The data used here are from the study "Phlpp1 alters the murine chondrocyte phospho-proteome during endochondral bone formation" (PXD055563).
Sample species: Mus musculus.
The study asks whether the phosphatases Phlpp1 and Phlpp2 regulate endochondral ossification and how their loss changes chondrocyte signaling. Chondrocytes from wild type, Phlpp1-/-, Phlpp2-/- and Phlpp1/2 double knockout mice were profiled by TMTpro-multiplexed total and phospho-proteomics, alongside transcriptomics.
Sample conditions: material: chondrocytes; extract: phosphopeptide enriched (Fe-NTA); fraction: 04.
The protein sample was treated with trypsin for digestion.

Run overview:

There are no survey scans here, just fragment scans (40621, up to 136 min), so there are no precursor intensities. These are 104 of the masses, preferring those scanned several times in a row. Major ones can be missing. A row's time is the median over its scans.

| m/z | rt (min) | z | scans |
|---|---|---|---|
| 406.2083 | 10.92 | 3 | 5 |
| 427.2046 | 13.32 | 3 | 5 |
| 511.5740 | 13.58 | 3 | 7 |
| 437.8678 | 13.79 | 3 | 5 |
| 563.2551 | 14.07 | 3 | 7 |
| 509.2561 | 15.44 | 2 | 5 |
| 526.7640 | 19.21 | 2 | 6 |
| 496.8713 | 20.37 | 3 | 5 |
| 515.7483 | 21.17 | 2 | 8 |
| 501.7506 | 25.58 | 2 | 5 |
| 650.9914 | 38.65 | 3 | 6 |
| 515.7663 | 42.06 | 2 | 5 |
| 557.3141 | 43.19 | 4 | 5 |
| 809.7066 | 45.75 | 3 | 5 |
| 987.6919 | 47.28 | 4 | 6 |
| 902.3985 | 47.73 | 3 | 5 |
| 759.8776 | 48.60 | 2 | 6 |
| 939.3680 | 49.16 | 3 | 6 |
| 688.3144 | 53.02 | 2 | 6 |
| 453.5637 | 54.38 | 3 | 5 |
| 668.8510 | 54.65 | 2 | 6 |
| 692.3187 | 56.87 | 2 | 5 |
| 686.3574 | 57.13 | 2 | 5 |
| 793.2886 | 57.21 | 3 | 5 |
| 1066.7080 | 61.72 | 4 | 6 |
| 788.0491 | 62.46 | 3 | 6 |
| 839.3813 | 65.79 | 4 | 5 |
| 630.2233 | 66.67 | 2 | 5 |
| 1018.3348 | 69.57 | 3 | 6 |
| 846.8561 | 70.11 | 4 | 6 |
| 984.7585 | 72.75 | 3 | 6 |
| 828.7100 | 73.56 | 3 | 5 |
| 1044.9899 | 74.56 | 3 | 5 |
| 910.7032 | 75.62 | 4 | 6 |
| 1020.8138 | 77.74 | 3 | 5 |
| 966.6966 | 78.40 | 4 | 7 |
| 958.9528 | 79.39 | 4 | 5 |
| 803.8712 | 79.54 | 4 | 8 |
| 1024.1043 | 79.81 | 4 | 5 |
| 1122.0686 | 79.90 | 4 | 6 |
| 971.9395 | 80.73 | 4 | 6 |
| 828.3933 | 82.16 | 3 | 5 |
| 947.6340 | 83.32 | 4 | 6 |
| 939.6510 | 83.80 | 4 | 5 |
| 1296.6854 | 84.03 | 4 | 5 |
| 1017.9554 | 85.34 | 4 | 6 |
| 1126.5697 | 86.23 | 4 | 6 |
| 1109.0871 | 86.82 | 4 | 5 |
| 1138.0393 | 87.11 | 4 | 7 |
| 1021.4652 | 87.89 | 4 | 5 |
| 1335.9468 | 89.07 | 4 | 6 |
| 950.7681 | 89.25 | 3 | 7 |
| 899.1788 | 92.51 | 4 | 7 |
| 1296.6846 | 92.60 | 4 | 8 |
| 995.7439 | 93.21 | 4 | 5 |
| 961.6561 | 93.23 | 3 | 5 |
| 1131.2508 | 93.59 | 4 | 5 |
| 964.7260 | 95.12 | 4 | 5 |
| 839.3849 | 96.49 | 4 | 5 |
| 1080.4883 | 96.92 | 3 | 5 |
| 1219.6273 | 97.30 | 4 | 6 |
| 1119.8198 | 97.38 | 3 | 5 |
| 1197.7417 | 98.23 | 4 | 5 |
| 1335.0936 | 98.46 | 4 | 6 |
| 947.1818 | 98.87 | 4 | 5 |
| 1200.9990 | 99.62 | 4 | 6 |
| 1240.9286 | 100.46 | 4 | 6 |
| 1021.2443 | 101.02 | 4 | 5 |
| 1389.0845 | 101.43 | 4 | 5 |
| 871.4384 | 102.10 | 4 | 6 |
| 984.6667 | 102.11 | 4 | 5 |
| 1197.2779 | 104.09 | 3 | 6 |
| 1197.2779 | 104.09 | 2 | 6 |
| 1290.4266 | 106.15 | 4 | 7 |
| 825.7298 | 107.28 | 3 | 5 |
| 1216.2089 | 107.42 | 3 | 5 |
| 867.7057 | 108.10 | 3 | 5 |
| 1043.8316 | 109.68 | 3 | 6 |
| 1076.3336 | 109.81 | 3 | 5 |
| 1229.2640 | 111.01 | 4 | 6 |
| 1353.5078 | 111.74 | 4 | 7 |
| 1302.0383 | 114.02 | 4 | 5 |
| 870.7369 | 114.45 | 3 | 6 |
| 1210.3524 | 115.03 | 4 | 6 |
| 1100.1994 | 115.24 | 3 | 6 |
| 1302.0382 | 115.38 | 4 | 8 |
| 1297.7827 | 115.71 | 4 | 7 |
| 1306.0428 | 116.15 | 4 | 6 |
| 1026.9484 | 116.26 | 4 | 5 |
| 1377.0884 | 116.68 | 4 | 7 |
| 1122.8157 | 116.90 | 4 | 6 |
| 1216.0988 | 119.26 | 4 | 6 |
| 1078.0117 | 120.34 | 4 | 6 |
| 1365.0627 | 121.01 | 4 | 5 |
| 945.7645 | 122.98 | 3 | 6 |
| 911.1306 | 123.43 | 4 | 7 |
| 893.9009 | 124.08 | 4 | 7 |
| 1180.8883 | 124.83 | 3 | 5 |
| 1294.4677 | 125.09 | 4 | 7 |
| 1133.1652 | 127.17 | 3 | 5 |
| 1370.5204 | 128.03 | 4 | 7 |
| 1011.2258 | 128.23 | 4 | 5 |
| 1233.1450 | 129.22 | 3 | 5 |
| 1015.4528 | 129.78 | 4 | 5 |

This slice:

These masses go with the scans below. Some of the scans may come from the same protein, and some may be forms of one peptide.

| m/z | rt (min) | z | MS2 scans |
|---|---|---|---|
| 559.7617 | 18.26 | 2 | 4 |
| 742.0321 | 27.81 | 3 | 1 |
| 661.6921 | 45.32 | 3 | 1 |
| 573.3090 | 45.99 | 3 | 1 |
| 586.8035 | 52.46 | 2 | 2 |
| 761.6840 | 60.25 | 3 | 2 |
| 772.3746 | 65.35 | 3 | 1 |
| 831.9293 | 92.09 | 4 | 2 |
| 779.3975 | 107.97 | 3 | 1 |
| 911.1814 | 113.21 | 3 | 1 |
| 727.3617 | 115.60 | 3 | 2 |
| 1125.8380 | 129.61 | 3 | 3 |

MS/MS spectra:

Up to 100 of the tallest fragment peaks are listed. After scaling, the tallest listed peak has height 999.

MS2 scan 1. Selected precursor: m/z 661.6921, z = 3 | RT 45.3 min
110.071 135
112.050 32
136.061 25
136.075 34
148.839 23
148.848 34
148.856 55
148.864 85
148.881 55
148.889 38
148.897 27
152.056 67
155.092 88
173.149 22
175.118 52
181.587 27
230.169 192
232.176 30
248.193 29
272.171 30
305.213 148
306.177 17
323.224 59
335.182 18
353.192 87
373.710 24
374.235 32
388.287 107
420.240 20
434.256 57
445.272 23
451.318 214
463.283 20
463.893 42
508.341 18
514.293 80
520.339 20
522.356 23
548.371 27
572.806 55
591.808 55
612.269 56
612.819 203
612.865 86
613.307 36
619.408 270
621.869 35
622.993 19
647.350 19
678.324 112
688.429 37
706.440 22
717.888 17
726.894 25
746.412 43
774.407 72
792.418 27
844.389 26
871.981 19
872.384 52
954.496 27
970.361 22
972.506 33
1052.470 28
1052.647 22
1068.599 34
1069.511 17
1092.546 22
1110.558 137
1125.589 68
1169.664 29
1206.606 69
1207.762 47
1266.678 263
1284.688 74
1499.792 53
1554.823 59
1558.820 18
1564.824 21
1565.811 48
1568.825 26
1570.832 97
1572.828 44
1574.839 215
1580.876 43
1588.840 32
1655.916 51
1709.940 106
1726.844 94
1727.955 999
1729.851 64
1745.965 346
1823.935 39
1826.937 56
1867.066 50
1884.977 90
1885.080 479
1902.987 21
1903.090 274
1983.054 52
Peaks accounted for: 451.318 is y1 +K(tmtpro), 522.356 is y2 +A, 619.408 is y3 +P, 706.440 is y4 +S, 434.256 is b1 +(tmtpro)-E, 678.324 is b3 +ED, 688.429 is y4-H2O, 1207.762 is y6-H3PO4, 1266.678 is b6-H3PO4, 717.888 is b8-H3PO4++, 1983.054 is prec, 305.213 is intact tag
Proposed peptides:
- (tmtpro)-EEDS(ph)K(tmtpro)SPAK(tmtpro)	0.65
- (tmtpro)-EEDSK(tmtpro)S(ph)PAK(tmtpro)	0.20

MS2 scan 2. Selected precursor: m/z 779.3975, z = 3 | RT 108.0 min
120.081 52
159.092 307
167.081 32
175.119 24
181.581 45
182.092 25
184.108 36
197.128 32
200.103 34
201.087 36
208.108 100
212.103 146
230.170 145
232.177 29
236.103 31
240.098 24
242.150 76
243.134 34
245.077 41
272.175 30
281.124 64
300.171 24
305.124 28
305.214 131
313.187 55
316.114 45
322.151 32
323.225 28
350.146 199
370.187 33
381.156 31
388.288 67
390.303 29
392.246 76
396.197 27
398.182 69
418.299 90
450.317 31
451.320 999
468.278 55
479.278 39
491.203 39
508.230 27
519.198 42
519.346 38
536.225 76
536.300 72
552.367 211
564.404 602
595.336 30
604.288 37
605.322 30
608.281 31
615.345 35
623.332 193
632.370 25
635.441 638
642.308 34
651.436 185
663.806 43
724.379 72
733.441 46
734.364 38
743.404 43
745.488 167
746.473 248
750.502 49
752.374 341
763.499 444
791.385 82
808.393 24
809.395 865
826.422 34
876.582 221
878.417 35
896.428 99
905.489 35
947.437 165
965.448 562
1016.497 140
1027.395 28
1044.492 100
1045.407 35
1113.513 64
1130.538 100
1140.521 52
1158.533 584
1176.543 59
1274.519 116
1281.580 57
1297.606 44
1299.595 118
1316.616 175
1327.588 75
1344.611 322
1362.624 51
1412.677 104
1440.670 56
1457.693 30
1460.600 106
Peaks accounted for: 451.320 is y1 +K(tmtpro), 564.404 is y2 +L, 635.441 is y3 +A, 763.499 is y4 +Q, 876.582 is y5 +L, 392.246 is b1 +(tmtpro)-S, 479.278 is b2 +S, 536.300 is b3 +G, 623.332 is b4 +S, 752.374 is b5 +E, 809.395 is b6 +G, 896.428 is b7 +S, 1274.519 is b10 +S(ph)PN, 1460.600 is b11 +W, 745.488 is y4-H2O, 746.473 is y4-NH3, 605.322 is b4-H2O, 734.364 is b5-H2O, 791.385 is b6-H2O, 878.417 is b7-H2O, 965.448 is b8-H3PO4, 1045.407 is b8-H2O, 1176.543 is b10-H3PO4, 1362.624 is b11-H3PO4, 595.336 is a4, 724.379 is a5, 184.108 is internal PN-CO, 200.103 is internal QA, 212.103 is internal PN, 242.150 is internal LQ, 272.175 is internal WL-CO, 300.171 is internal WL, 313.187 is internal LQA, 398.182 is internal PNW, 159.092 is imm(W), 305.214 is intact tag
Proposed peptides:
- (tmtpro)-SSGSEGSS(ph)PNWLQALK(tmtpro)	0.99

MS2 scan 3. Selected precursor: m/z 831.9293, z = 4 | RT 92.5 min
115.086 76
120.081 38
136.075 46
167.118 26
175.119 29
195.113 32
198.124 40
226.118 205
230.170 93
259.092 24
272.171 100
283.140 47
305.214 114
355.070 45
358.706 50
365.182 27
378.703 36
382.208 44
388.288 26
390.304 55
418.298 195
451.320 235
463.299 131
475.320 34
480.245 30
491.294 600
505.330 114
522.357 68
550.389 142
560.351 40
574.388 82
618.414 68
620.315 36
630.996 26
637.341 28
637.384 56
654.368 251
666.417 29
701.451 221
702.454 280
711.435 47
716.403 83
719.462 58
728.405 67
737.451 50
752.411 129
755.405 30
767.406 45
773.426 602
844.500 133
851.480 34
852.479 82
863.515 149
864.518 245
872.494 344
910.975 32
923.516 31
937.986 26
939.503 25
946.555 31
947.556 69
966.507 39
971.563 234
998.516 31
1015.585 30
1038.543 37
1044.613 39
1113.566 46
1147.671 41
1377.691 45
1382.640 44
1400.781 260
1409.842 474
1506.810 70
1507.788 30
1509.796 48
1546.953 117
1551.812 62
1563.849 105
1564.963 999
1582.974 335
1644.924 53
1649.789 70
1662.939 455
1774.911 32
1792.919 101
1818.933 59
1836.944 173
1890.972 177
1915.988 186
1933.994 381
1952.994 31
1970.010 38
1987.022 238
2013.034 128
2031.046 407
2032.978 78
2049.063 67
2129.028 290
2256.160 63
Peaks accounted for: 175.119 is y1 +R, 272.171 is y2 +P, 654.368 is y5 +PER, 1649.789 is y14, 2129.028 is y19, 491.294 is b1 +(tmtpro)-W, 716.403 is b3 +PQ, 773.426 is b4 +G, 872.494 is b5 +V, 971.563 is b6 +V, 637.341 is y5-NH3, 939.503 is y8-H3PO4, 1551.812 is y14-H3PO4, 1836.944 is y17-H3PO4, 1933.994 is y18-H3PO4, 2031.046 is y19-H3PO4, 2256.160 is y21-H3PO4, 463.299 is a1, 560.351 is a2, 844.500 is a5, 283.140 is internal PQG, 382.208 is internal PQGV, 480.245 is internal PPPST, 305.214 is intact tag
Proposed peptides:
- (tmtpro)-WPQGVVPQPPPSTPATTEITT(ph)TPERPR	0.30
- (tmtpro)-WPQGVVPQPPPSTPATTEITTT(ph)PERPR	0.25
- (tmtpro)-WPQGVVPQPPPSTPATTEIT(ph)TTPERPR	0.25
- (tmtpro)-WPQGVVPQPPPSTPATT(ph)EITTTPERPR	0.10

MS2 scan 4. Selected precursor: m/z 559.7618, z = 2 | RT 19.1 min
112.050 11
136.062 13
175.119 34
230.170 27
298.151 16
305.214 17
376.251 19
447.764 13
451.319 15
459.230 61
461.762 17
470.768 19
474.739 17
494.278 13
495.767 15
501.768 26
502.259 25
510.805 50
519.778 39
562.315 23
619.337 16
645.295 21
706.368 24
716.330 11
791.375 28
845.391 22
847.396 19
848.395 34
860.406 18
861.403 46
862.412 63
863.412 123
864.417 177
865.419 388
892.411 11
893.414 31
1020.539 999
Peaks accounted for: 175.119 is y1 +R, 376.251 is b1 +(tmtpro)-A, 562.315 is b3 +GE, 619.337 is b4 +G, 706.368 is b5 +S, 459.230 is y5-H3PO4, 645.295 is y7-H3PO4, 305.214 is intact tag
Proposed peptides:
- (tmtpro)-AGEGSAS(ph)R	0.85
- (tmtpro)-AGEGS(ph)ASR	0.05

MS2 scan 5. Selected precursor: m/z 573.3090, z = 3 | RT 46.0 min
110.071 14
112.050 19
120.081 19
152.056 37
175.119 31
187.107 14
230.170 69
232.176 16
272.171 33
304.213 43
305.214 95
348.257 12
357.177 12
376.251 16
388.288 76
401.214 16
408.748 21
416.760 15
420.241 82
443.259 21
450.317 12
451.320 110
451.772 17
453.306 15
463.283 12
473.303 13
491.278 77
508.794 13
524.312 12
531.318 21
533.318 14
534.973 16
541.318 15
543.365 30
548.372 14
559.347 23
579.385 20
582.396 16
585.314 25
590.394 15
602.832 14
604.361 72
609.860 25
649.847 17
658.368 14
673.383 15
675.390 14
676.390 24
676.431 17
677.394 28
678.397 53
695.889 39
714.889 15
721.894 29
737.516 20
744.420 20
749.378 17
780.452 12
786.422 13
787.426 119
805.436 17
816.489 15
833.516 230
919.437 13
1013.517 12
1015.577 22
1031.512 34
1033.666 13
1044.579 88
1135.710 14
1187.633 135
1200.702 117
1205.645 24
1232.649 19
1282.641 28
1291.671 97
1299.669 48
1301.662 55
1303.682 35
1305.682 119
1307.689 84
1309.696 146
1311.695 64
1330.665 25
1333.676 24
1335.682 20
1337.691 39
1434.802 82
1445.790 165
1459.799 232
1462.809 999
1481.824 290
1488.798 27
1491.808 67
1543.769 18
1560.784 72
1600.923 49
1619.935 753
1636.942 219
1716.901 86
Peaks accounted for: 451.320 is y1 +K(tmtpro), 304.213 is y2++ +R, 833.516 is y4 +PE, 649.847 is y8++, 420.241 is b1 +(tmtpro)-D, 491.278 is b2 +A, 604.361 is b3 +I, 590.394 is y2-NH3, 816.489 is y4-NH3, 408.748 is y4-NH3++, 451.772 is y5-H3PO4++, 508.794 is y6-H3PO4++, 1200.702 is y8-H3PO4, 787.426 is b5-H3PO4, 1013.517 is b7-H3PO4, 585.314 is b8-H3PO4++, 463.283 is a2, 305.214 is intact tag
Proposed peptides:
- (tmtpro)-DAINS(ph)PERK(tmtpro)	0.99

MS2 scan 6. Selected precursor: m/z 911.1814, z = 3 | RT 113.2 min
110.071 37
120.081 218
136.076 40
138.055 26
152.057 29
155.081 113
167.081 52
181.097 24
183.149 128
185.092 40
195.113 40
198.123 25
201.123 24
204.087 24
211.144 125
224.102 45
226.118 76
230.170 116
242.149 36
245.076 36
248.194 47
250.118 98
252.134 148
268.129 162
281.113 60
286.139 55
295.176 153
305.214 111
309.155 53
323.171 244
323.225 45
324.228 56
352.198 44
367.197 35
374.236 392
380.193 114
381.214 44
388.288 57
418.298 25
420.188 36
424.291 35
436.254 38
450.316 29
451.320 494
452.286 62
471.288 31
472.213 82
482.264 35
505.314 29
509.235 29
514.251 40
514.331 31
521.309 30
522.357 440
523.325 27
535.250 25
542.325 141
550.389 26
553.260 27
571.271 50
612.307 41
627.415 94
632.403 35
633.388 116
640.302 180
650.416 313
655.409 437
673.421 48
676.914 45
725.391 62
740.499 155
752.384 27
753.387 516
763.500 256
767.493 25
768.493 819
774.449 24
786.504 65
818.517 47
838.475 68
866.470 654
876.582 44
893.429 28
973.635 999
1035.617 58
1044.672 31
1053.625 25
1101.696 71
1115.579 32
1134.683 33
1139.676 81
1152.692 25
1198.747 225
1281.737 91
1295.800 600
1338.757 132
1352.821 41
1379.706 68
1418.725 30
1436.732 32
Peaks accounted for: 451.320 is y1 +K(tmtpro), 522.357 is y2 +A, 650.416 is y3 +Q, 763.500 is y4 +L, 876.582 is y5 +L, 973.635 is y6 +P, 1044.672 is y7 +A, 1101.696 is y8 +G, 1198.747 is y9 +P, 1295.800 is y10 +P, 1352.821 is y11 +G, 676.914 is y11++, 472.213 is b1 +(tmtpro)-S(ph), 640.302 is b3 +PA, 753.387 is b4 +L, 866.470 is b5 +L, 1379.706 is b10, 1436.732 is b11 +G, 632.403 is y3-H2O, 633.388 is y3-NH3, 514.331 is y7-NH3++, 471.288 is b2-H3PO4, 542.325 is b3-H3PO4, 655.409 is b4-H3PO4, 768.493 is b5-H3PO4, 1053.625 is b8-H3PO4, 1152.692 is b9-H3PO4, 1281.737 is b10-H3PO4, 1338.757 is b11-H3PO4, 1418.725 is b11-H2O, 612.307 is a3, 725.391 is a4, 838.475 is a5, 155.081 is internal GP, 167.081 is internal PS-H2O, 183.149 is internal LP-CO, 185.092 is internal PS, 195.113 is internal PP, 201.123 is internal TV, 211.144 is internal LP, 226.118 is internal PGA, 242.149 is internal LQ, 252.134 is internal GPP, 268.129 is internal PST-H2O, 286.139 is internal PST, 309.155 is internal GPPG, 323.171 is internal PPGA, 324.228 is internal LLP, 436.254 is internal PGAPL, 452.286 is internal PLLQ, 514.251 is internal PSTVE, 523.325 is internal PLLQA, 571.271 is internal PSTVEG, 305.214 is intact tag
Proposed peptides:
- (tmtpro)-S(ph)PALLPSTVEGPPGAPLLQAK(tmtpro)	0.99

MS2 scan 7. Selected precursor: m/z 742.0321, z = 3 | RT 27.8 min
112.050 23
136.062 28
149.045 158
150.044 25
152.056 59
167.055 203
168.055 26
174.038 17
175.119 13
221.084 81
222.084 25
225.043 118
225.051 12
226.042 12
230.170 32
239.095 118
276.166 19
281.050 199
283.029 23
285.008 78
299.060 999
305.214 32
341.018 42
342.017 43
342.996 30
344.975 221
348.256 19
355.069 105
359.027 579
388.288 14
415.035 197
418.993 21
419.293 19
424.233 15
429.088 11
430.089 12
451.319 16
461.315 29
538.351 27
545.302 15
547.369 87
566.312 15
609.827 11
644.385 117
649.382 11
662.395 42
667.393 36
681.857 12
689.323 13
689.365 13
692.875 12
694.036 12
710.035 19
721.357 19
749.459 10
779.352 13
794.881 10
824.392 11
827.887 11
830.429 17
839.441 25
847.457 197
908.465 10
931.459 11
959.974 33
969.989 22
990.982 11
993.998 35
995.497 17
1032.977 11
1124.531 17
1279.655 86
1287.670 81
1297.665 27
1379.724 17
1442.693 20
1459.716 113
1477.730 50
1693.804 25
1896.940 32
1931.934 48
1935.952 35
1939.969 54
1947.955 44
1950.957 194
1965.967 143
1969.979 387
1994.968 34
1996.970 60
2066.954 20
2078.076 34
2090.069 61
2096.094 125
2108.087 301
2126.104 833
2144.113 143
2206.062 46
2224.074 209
Peaks accounted for: 451.319 is y1 +K(tmtpro), 538.351 is y2 +S, 667.393 is y3 +E, 839.441 is y5 +GD, 689.323 is y10++, 461.315 is b1 +(tmtpro)-R, 847.457 is b5, 424.233 is b5++, 566.312 is b8++ +AGR, 609.827 is b9++ +S, 779.352 is b12++ +S(ph)GD, 649.382 is y3-H2O, 908.465 is y6-H3PO4, 995.497 is y7-H3PO4, 1279.655 is y10-H3PO4, 830.429 is b5-NH3, 1287.670 is b10-H3PO4, 1459.716 is b12-H3PO4, 794.881 is b13-H3PO4++, 2224.074 is prec, 305.214 is intact tag
Proposed peptides:
- (tmtpro)-RSPSDAGRSS(ph)GDESK(tmtpro)	0.85

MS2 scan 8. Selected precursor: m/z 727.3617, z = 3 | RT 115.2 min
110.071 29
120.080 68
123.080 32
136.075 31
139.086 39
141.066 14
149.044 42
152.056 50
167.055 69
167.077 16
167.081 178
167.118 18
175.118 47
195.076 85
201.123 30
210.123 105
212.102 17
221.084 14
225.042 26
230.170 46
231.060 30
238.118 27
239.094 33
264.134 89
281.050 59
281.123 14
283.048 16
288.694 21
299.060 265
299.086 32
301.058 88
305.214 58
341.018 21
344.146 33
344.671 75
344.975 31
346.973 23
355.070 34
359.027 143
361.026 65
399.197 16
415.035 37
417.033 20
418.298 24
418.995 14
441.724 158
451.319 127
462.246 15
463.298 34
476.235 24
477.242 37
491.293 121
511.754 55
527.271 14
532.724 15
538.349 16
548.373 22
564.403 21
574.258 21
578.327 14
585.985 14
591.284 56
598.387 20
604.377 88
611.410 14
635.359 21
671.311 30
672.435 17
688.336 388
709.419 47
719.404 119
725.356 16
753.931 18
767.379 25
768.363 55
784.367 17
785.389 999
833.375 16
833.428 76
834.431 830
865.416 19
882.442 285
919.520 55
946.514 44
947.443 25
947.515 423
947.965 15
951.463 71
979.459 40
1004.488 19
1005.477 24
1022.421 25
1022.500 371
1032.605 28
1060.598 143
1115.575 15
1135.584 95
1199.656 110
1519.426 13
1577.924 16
Peaks accounted for: 175.118 is y1 +R, 477.242 is y5, 591.284 is y6 +N, 688.336 is y7 +P, 344.671 is y7++, 785.389 is y8 +P, 882.442 is y9 +P, 441.724 is y9++, 491.293 is b1 +(tmtpro)-W, 604.377 is b2 +L, 719.404 is b3 +D, 834.431 is b4 +D, 947.515 is b5 +L, 1060.598 is b6 +L, 574.258 is y6-NH3, 671.311 is y7-NH3, 767.379 is y8-H2O, 768.363 is y8-NH3, 865.416 is y9-NH3, 951.463 is y10-H3PO4, 476.235 is y10-H3PO4++, 1022.500 is y11-H3PO4, 511.754 is y11-H3PO4++, 1135.584 is y12-H3PO4, 463.298 is a1, 919.520 is a5, 1032.605 is a6, 212.102 is internal PN, 231.060 is internal DD, 344.146 is internal LDD, 305.214 is intact tag
Proposed peptides:
- (tmtpro)-WLDDLLAS(ph)PPPNSGSAR	0.99

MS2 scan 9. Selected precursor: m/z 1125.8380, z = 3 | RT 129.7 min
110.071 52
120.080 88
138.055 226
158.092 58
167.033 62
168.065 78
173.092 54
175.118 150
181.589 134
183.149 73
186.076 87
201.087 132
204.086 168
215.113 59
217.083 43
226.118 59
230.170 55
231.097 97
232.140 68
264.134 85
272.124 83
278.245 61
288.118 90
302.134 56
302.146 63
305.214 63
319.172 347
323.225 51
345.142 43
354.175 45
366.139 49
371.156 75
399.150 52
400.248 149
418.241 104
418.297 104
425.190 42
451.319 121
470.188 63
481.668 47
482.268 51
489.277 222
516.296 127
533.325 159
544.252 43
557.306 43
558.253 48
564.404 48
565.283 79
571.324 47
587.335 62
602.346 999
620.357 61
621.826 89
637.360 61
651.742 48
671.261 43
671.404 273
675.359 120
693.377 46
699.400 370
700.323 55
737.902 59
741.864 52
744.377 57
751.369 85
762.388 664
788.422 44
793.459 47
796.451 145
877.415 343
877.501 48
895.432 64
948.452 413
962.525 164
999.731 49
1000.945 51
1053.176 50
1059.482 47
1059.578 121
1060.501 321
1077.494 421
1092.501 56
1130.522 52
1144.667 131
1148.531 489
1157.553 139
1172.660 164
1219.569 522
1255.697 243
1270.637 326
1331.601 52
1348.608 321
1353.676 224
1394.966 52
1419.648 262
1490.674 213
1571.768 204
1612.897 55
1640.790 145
Peaks accounted for: 175.118 is y1 +R, 232.140 is y2 +G, 319.172 is y3 +S, 418.241 is y4 +V, 489.277 is y5 +A, 675.359 is y6 +W, 762.388 is y7 +S, 877.415 is y8 +D, 948.452 is y9 +A, 1077.494 is y10 +E, 1148.531 is y11 +A, 1219.569 is y12 +A, 1348.608 is y13 +E, 1419.648 is y14 +A, 1490.674 is y15 +A, 418.297 is b1 +(tmtpro)-L, 533.325 is b2 +D, 700.323 is b3 +S(ph), 158.092 is y1-NH3, 215.113 is y2-NH3, 302.146 is y3-NH3, 744.377 is y7-H2O, 1059.482 is y10-H2O, 1130.522 is y11-H2O, 602.346 is b3-H3PO4, 699.400 is b4-H3PO4, 796.451 is b5-H3PO4, 1060.501 is b7-H3PO4, 1157.553 is b8-H3PO4, 1270.637 is b9-H3PO4, 1571.768 is b12-H3PO4, 173.092 is internal EA-CO, 201.087 is internal EA, 217.083 is internal SE, 231.097 is internal TE, 272.124 is internal EAA, 288.118 is internal EAS, 302.134 is internal TEA, 305.214 is intact tag
Proposed peptides:
- (tmtpro)-LDS(ph)PPPS(ph)PITEASEAAEAAEADSWAVSGR	0.99

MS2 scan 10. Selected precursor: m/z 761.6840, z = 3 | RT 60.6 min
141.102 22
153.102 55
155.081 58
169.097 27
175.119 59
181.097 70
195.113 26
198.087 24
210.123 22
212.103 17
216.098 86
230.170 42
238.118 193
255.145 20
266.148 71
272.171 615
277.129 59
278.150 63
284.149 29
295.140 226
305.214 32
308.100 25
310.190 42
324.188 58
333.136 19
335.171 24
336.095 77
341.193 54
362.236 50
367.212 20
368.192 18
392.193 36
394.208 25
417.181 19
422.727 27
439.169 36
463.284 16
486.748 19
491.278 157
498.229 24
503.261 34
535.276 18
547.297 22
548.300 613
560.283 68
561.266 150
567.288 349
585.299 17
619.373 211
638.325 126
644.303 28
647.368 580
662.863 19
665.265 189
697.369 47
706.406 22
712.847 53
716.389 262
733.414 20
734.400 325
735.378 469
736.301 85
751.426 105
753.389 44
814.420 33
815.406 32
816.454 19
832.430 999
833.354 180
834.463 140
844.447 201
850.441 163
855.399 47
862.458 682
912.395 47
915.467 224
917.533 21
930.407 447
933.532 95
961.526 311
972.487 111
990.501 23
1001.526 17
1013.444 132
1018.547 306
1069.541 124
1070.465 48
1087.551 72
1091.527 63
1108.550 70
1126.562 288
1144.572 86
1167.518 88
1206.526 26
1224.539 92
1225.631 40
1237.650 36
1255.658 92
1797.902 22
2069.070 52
Peaks accounted for: 175.119 is y1 +R, 272.171 is y2 +P, 439.169 is y3 +S(ph), 665.265 is y5 +PE, 333.136 is y5++, 736.301 is y6 +A, 833.354 is y7 +P, 417.181 is y7++, 930.407 is y8 +P, 362.236 is b1 +(tmtpro)-G, 491.278 is b2 +E, 548.300 is b3 +G, 647.368 is b4 +V, 734.400 is b5 +S, 862.458 is b6 +Q, 961.526 is b7 +V, 1018.547 is b8 +G, 255.145 is y2-NH3, 341.193 is y3-H3PO4, 567.288 is y5-H3PO4, 284.149 is y5-H3PO4++, 638.325 is y6-H3PO4, 735.378 is y7-H3PO4, 368.192 is y7-H3PO4++, 832.430 is y8-H3PO4, 912.395 is y8-H2O, 1013.444 is y9-H3PO4, 1070.465 is y10-H3PO4, 1167.518 is y11-H3PO4, 1224.539 is y12-H3PO4, 716.389 is b5-H2O, 844.447 is b6-H2O, 1001.526 is b8-NH3, 1255.658 is b11-H3PO4, 463.284 is a2, 619.373 is a4, 706.406 is a5, 834.463 is a6, 933.532 is a7, 141.102 is internal PA-CO, 155.081 is internal GP, 169.097 is internal PA, 195.113 is internal PP, 198.087 is internal SQ-H2O, 212.103 is internal GPG, 216.098 is internal SQ, 266.148 is internal PPA, 336.095 is internal PGT(ph), 305.214 is intact tag
Proposed peptides:
- (tmtpro)-GEGVSQVGPGT(ph)PPAPES(ph)PR	0.99

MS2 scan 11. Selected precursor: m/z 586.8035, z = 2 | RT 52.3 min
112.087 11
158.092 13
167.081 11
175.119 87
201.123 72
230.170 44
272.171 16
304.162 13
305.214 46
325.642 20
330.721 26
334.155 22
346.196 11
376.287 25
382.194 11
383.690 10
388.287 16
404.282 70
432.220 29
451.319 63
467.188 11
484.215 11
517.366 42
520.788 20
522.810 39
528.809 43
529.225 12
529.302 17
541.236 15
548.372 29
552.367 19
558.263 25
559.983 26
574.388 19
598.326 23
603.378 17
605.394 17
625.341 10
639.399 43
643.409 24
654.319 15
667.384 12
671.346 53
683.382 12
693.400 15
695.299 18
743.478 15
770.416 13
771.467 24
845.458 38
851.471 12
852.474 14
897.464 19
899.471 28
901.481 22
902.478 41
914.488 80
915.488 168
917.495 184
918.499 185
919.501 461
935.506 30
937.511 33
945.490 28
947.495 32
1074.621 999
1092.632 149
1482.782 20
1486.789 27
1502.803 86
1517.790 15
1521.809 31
Peaks accounted for: 175.119 is y1 +R, 304.162 is y2 +E, 432.220 is y3 +Q, 404.282 is b1 +(tmtpro)-V, 517.366 is b2 +L, 574.388 is b3 +G, 158.092 is y1-NH3, 558.263 is y5-H3PO4, 671.346 is y6-H3PO4, 643.409 is b4-H3PO4, 771.467 is b5-H3PO4, 376.287 is a1, 112.087 is imm(R-NH3), 305.214 is intact tag
Proposed peptides:
- (tmtpro)-VLGS(ph)QER	0.90

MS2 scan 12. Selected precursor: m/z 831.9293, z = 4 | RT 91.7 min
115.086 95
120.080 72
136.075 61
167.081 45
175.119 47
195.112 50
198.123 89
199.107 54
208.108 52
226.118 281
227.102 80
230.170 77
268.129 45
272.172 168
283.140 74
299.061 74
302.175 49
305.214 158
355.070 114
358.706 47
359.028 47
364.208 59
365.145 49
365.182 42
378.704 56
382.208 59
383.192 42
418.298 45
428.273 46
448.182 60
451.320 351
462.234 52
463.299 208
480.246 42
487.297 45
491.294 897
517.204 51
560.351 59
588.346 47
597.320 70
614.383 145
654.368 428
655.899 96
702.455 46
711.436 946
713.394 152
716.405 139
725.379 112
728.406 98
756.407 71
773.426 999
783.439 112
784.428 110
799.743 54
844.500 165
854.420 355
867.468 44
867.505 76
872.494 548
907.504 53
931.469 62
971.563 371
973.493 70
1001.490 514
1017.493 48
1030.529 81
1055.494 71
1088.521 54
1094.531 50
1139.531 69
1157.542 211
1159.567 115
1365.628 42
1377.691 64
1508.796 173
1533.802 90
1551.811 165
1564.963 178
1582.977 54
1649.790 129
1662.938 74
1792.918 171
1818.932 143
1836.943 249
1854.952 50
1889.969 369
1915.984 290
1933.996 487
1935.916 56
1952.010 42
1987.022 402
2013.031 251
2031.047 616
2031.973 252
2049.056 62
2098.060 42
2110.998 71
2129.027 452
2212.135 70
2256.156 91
Peaks accounted for: 175.119 is y1 +R, 272.172 is y2 +P, 428.273 is y3 +R, 654.368 is y5 +PE, 1649.790 is y14, 2031.973 is y18, 2129.027 is y19 +P, 491.294 is b1 +(tmtpro)-W, 588.346 is b2 +P, 716.405 is b3 +Q, 773.426 is b4 +G, 872.494 is b5 +V, 971.563 is b6 +V, 1551.811 is y14-H3PO4, 1836.943 is y17-H3PO4, 1933.996 is y18-H3PO4, 2031.047 is y19-H3PO4, 2110.998 is y19-H2O, 2256.156 is y21-H3PO4, 756.407 is b4-NH3, 463.299 is a1, 560.351 is a2, 844.500 is a5, 195.112 is internal PP, 198.123 is internal PQ-CO, 199.107 is internal TP, 226.118 is internal PQ, 227.102 is internal PE, 283.140 is internal PQG, 382.208 is internal PQGV, 383.192 is internal PPST, 480.246 is internal PPPST, 305.214 is intact tag
Proposed peptides:
- (tmtpro)-WPQGVVPQPPPSTPATTEITTT(ph)PERPR	0.50
- (tmtpro)-WPQGVVPQPPPSTPATTEITT(ph)TPERPR	0.10
- (tmtpro)-WPQGVVPQPPPSTPATT(ph)EITTTPERPR	0.10
- (tmtpro)-WPQGVVPQPPPSTPAT(ph)TEITTTPERPR	0.10

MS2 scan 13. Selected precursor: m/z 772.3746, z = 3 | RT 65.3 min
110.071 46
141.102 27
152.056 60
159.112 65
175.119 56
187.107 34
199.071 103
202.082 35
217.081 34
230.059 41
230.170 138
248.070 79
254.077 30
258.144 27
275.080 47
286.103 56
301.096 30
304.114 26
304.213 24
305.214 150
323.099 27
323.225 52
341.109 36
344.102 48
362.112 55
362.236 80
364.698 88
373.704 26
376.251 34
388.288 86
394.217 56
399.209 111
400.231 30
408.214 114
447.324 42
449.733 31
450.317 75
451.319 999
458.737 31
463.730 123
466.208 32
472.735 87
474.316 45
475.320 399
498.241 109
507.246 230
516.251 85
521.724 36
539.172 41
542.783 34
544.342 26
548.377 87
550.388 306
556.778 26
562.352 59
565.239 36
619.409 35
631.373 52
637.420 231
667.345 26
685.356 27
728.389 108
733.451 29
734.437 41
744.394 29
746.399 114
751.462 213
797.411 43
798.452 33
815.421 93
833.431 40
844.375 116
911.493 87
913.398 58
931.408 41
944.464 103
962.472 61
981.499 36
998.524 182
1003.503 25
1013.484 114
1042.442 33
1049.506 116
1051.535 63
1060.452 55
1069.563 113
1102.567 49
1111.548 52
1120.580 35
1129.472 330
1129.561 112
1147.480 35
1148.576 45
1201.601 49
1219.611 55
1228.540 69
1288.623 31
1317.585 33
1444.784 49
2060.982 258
Peaks accounted for: 451.319 is y1 +K(tmtpro), 550.388 is y2 +V, 637.420 is y3 +S, 751.462 is y4 +N, 911.493 is y5 +C(cam), 998.524 is y6 +S, 1069.563 is y7 +A, 362.236 is b1 +(tmtpro)-G, 475.320 is b2 +I, 562.352 is b3 +S, 844.375 is b5 +S(ph)D, 931.408 is b6 +S, 1060.452 is b7 +E, 1147.480 is b8 +S, 1317.585 is b10 +VA, 619.409 is y3-H2O, 733.451 is y4-H2O, 734.437 is y4-NH3, 981.499 is y6-NH3, 544.342 is b3-H2O, 631.373 is b4-H3PO4, 746.399 is b5-H3PO4, 833.431 is b6-H3PO4, 913.398 is b6-H2O, 962.472 is b7-H3PO4, 1042.442 is b7-H2O, 1049.506 is b8-H3PO4, 1129.472 is b8-H2O, 1148.576 is b9-H3PO4, 1228.540 is b9-H2O, 1219.611 is b10-H3PO4, 447.324 is a2, 159.112 is internal SV-CO, 187.107 is internal SV, 199.071 is internal SE-H2O, 202.082 is internal NS, 217.081 is internal SE, 230.059 is internal SC(cam)-H2O, 248.070 is internal SC(cam), 258.144 is internal SVA, 275.080 is internal C(cam)N, 286.103 is internal SES-H2O, 304.114 is internal SES, 344.102 is internal SC(cam)N-H2O, 362.112 is internal SC(cam)N, 305.214 is intact tag
Proposed peptides:
- (tmtpro)-GISS(ph)DSESVASC(cam)NSVK(tmtpro)	0.95

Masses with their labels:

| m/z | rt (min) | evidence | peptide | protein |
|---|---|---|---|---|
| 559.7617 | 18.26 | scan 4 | (tmtpro)-AGEGSAS(ph)R (site uncertain) | Nav2 |
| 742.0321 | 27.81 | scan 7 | (tmtpro)-RSPSDAGRSS(ph)GDESK(tmtpro) | Nav2 |
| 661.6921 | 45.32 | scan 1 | (tmtpro)-EEDS(ph)K(tmtpro)SPAK(tmtpro) (site uncertain) | Tnks1bp1 |
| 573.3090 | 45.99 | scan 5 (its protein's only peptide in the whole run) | (tmtpro)-DAINS(ph)PERK(tmtpro) | Kdm5b (rests on one peptide) |
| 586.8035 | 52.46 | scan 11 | (tmtpro)-VLGS(ph)QER | Tnks1bp1 |
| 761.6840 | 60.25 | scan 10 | (tmtpro)-GEGVSQVGPGT(ph)PPAPES(ph)PR | Tnks1bp1 |
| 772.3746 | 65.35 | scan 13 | (tmtpro)-GISS(ph)DSESVASC(cam)NSVK(tmtpro) | Nav2 |
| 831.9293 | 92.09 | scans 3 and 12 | (tmtpro)-WPQGVVPQPPPSTPATTEITTT(ph)PERPR (site uncertain) | Cad |
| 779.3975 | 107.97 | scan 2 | (tmtpro)-SSGSEGSS(ph)PNWLQALK(tmtpro) | Tnks1bp1 |
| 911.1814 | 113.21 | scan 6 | (tmtpro)-S(ph)PALLPSTVEGPPGAPLLQAK(tmtpro) | Tnks1bp1 |
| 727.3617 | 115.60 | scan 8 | (tmtpro)-WLDDLLAS(ph)PPPNSGSAR | Tnks1bp1 |
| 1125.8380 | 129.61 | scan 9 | (tmtpro)-LDS(ph)PPPS(ph)PITEASEAAEAAEADSWAVSGR | Tnks1bp1 |

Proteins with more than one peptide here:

- Scans 1, 2, 6, 8, 9, 10 and 11: 7 peptides of 182 kDa tankyrase-1-binding protein (Tnks1bp1, P58871). These scans cover residues 209-217, 494-541, 568-588, 685-701, 962-968 and 1699-1714 of its 1720 residues.
- Scans 4, 7 and 13: 3 peptides of Neuron navigator 2 (Nav2, V9GXT3). These scans cover residues 357-364, 1033-1047 and 1198-1213 of its 2371 residues.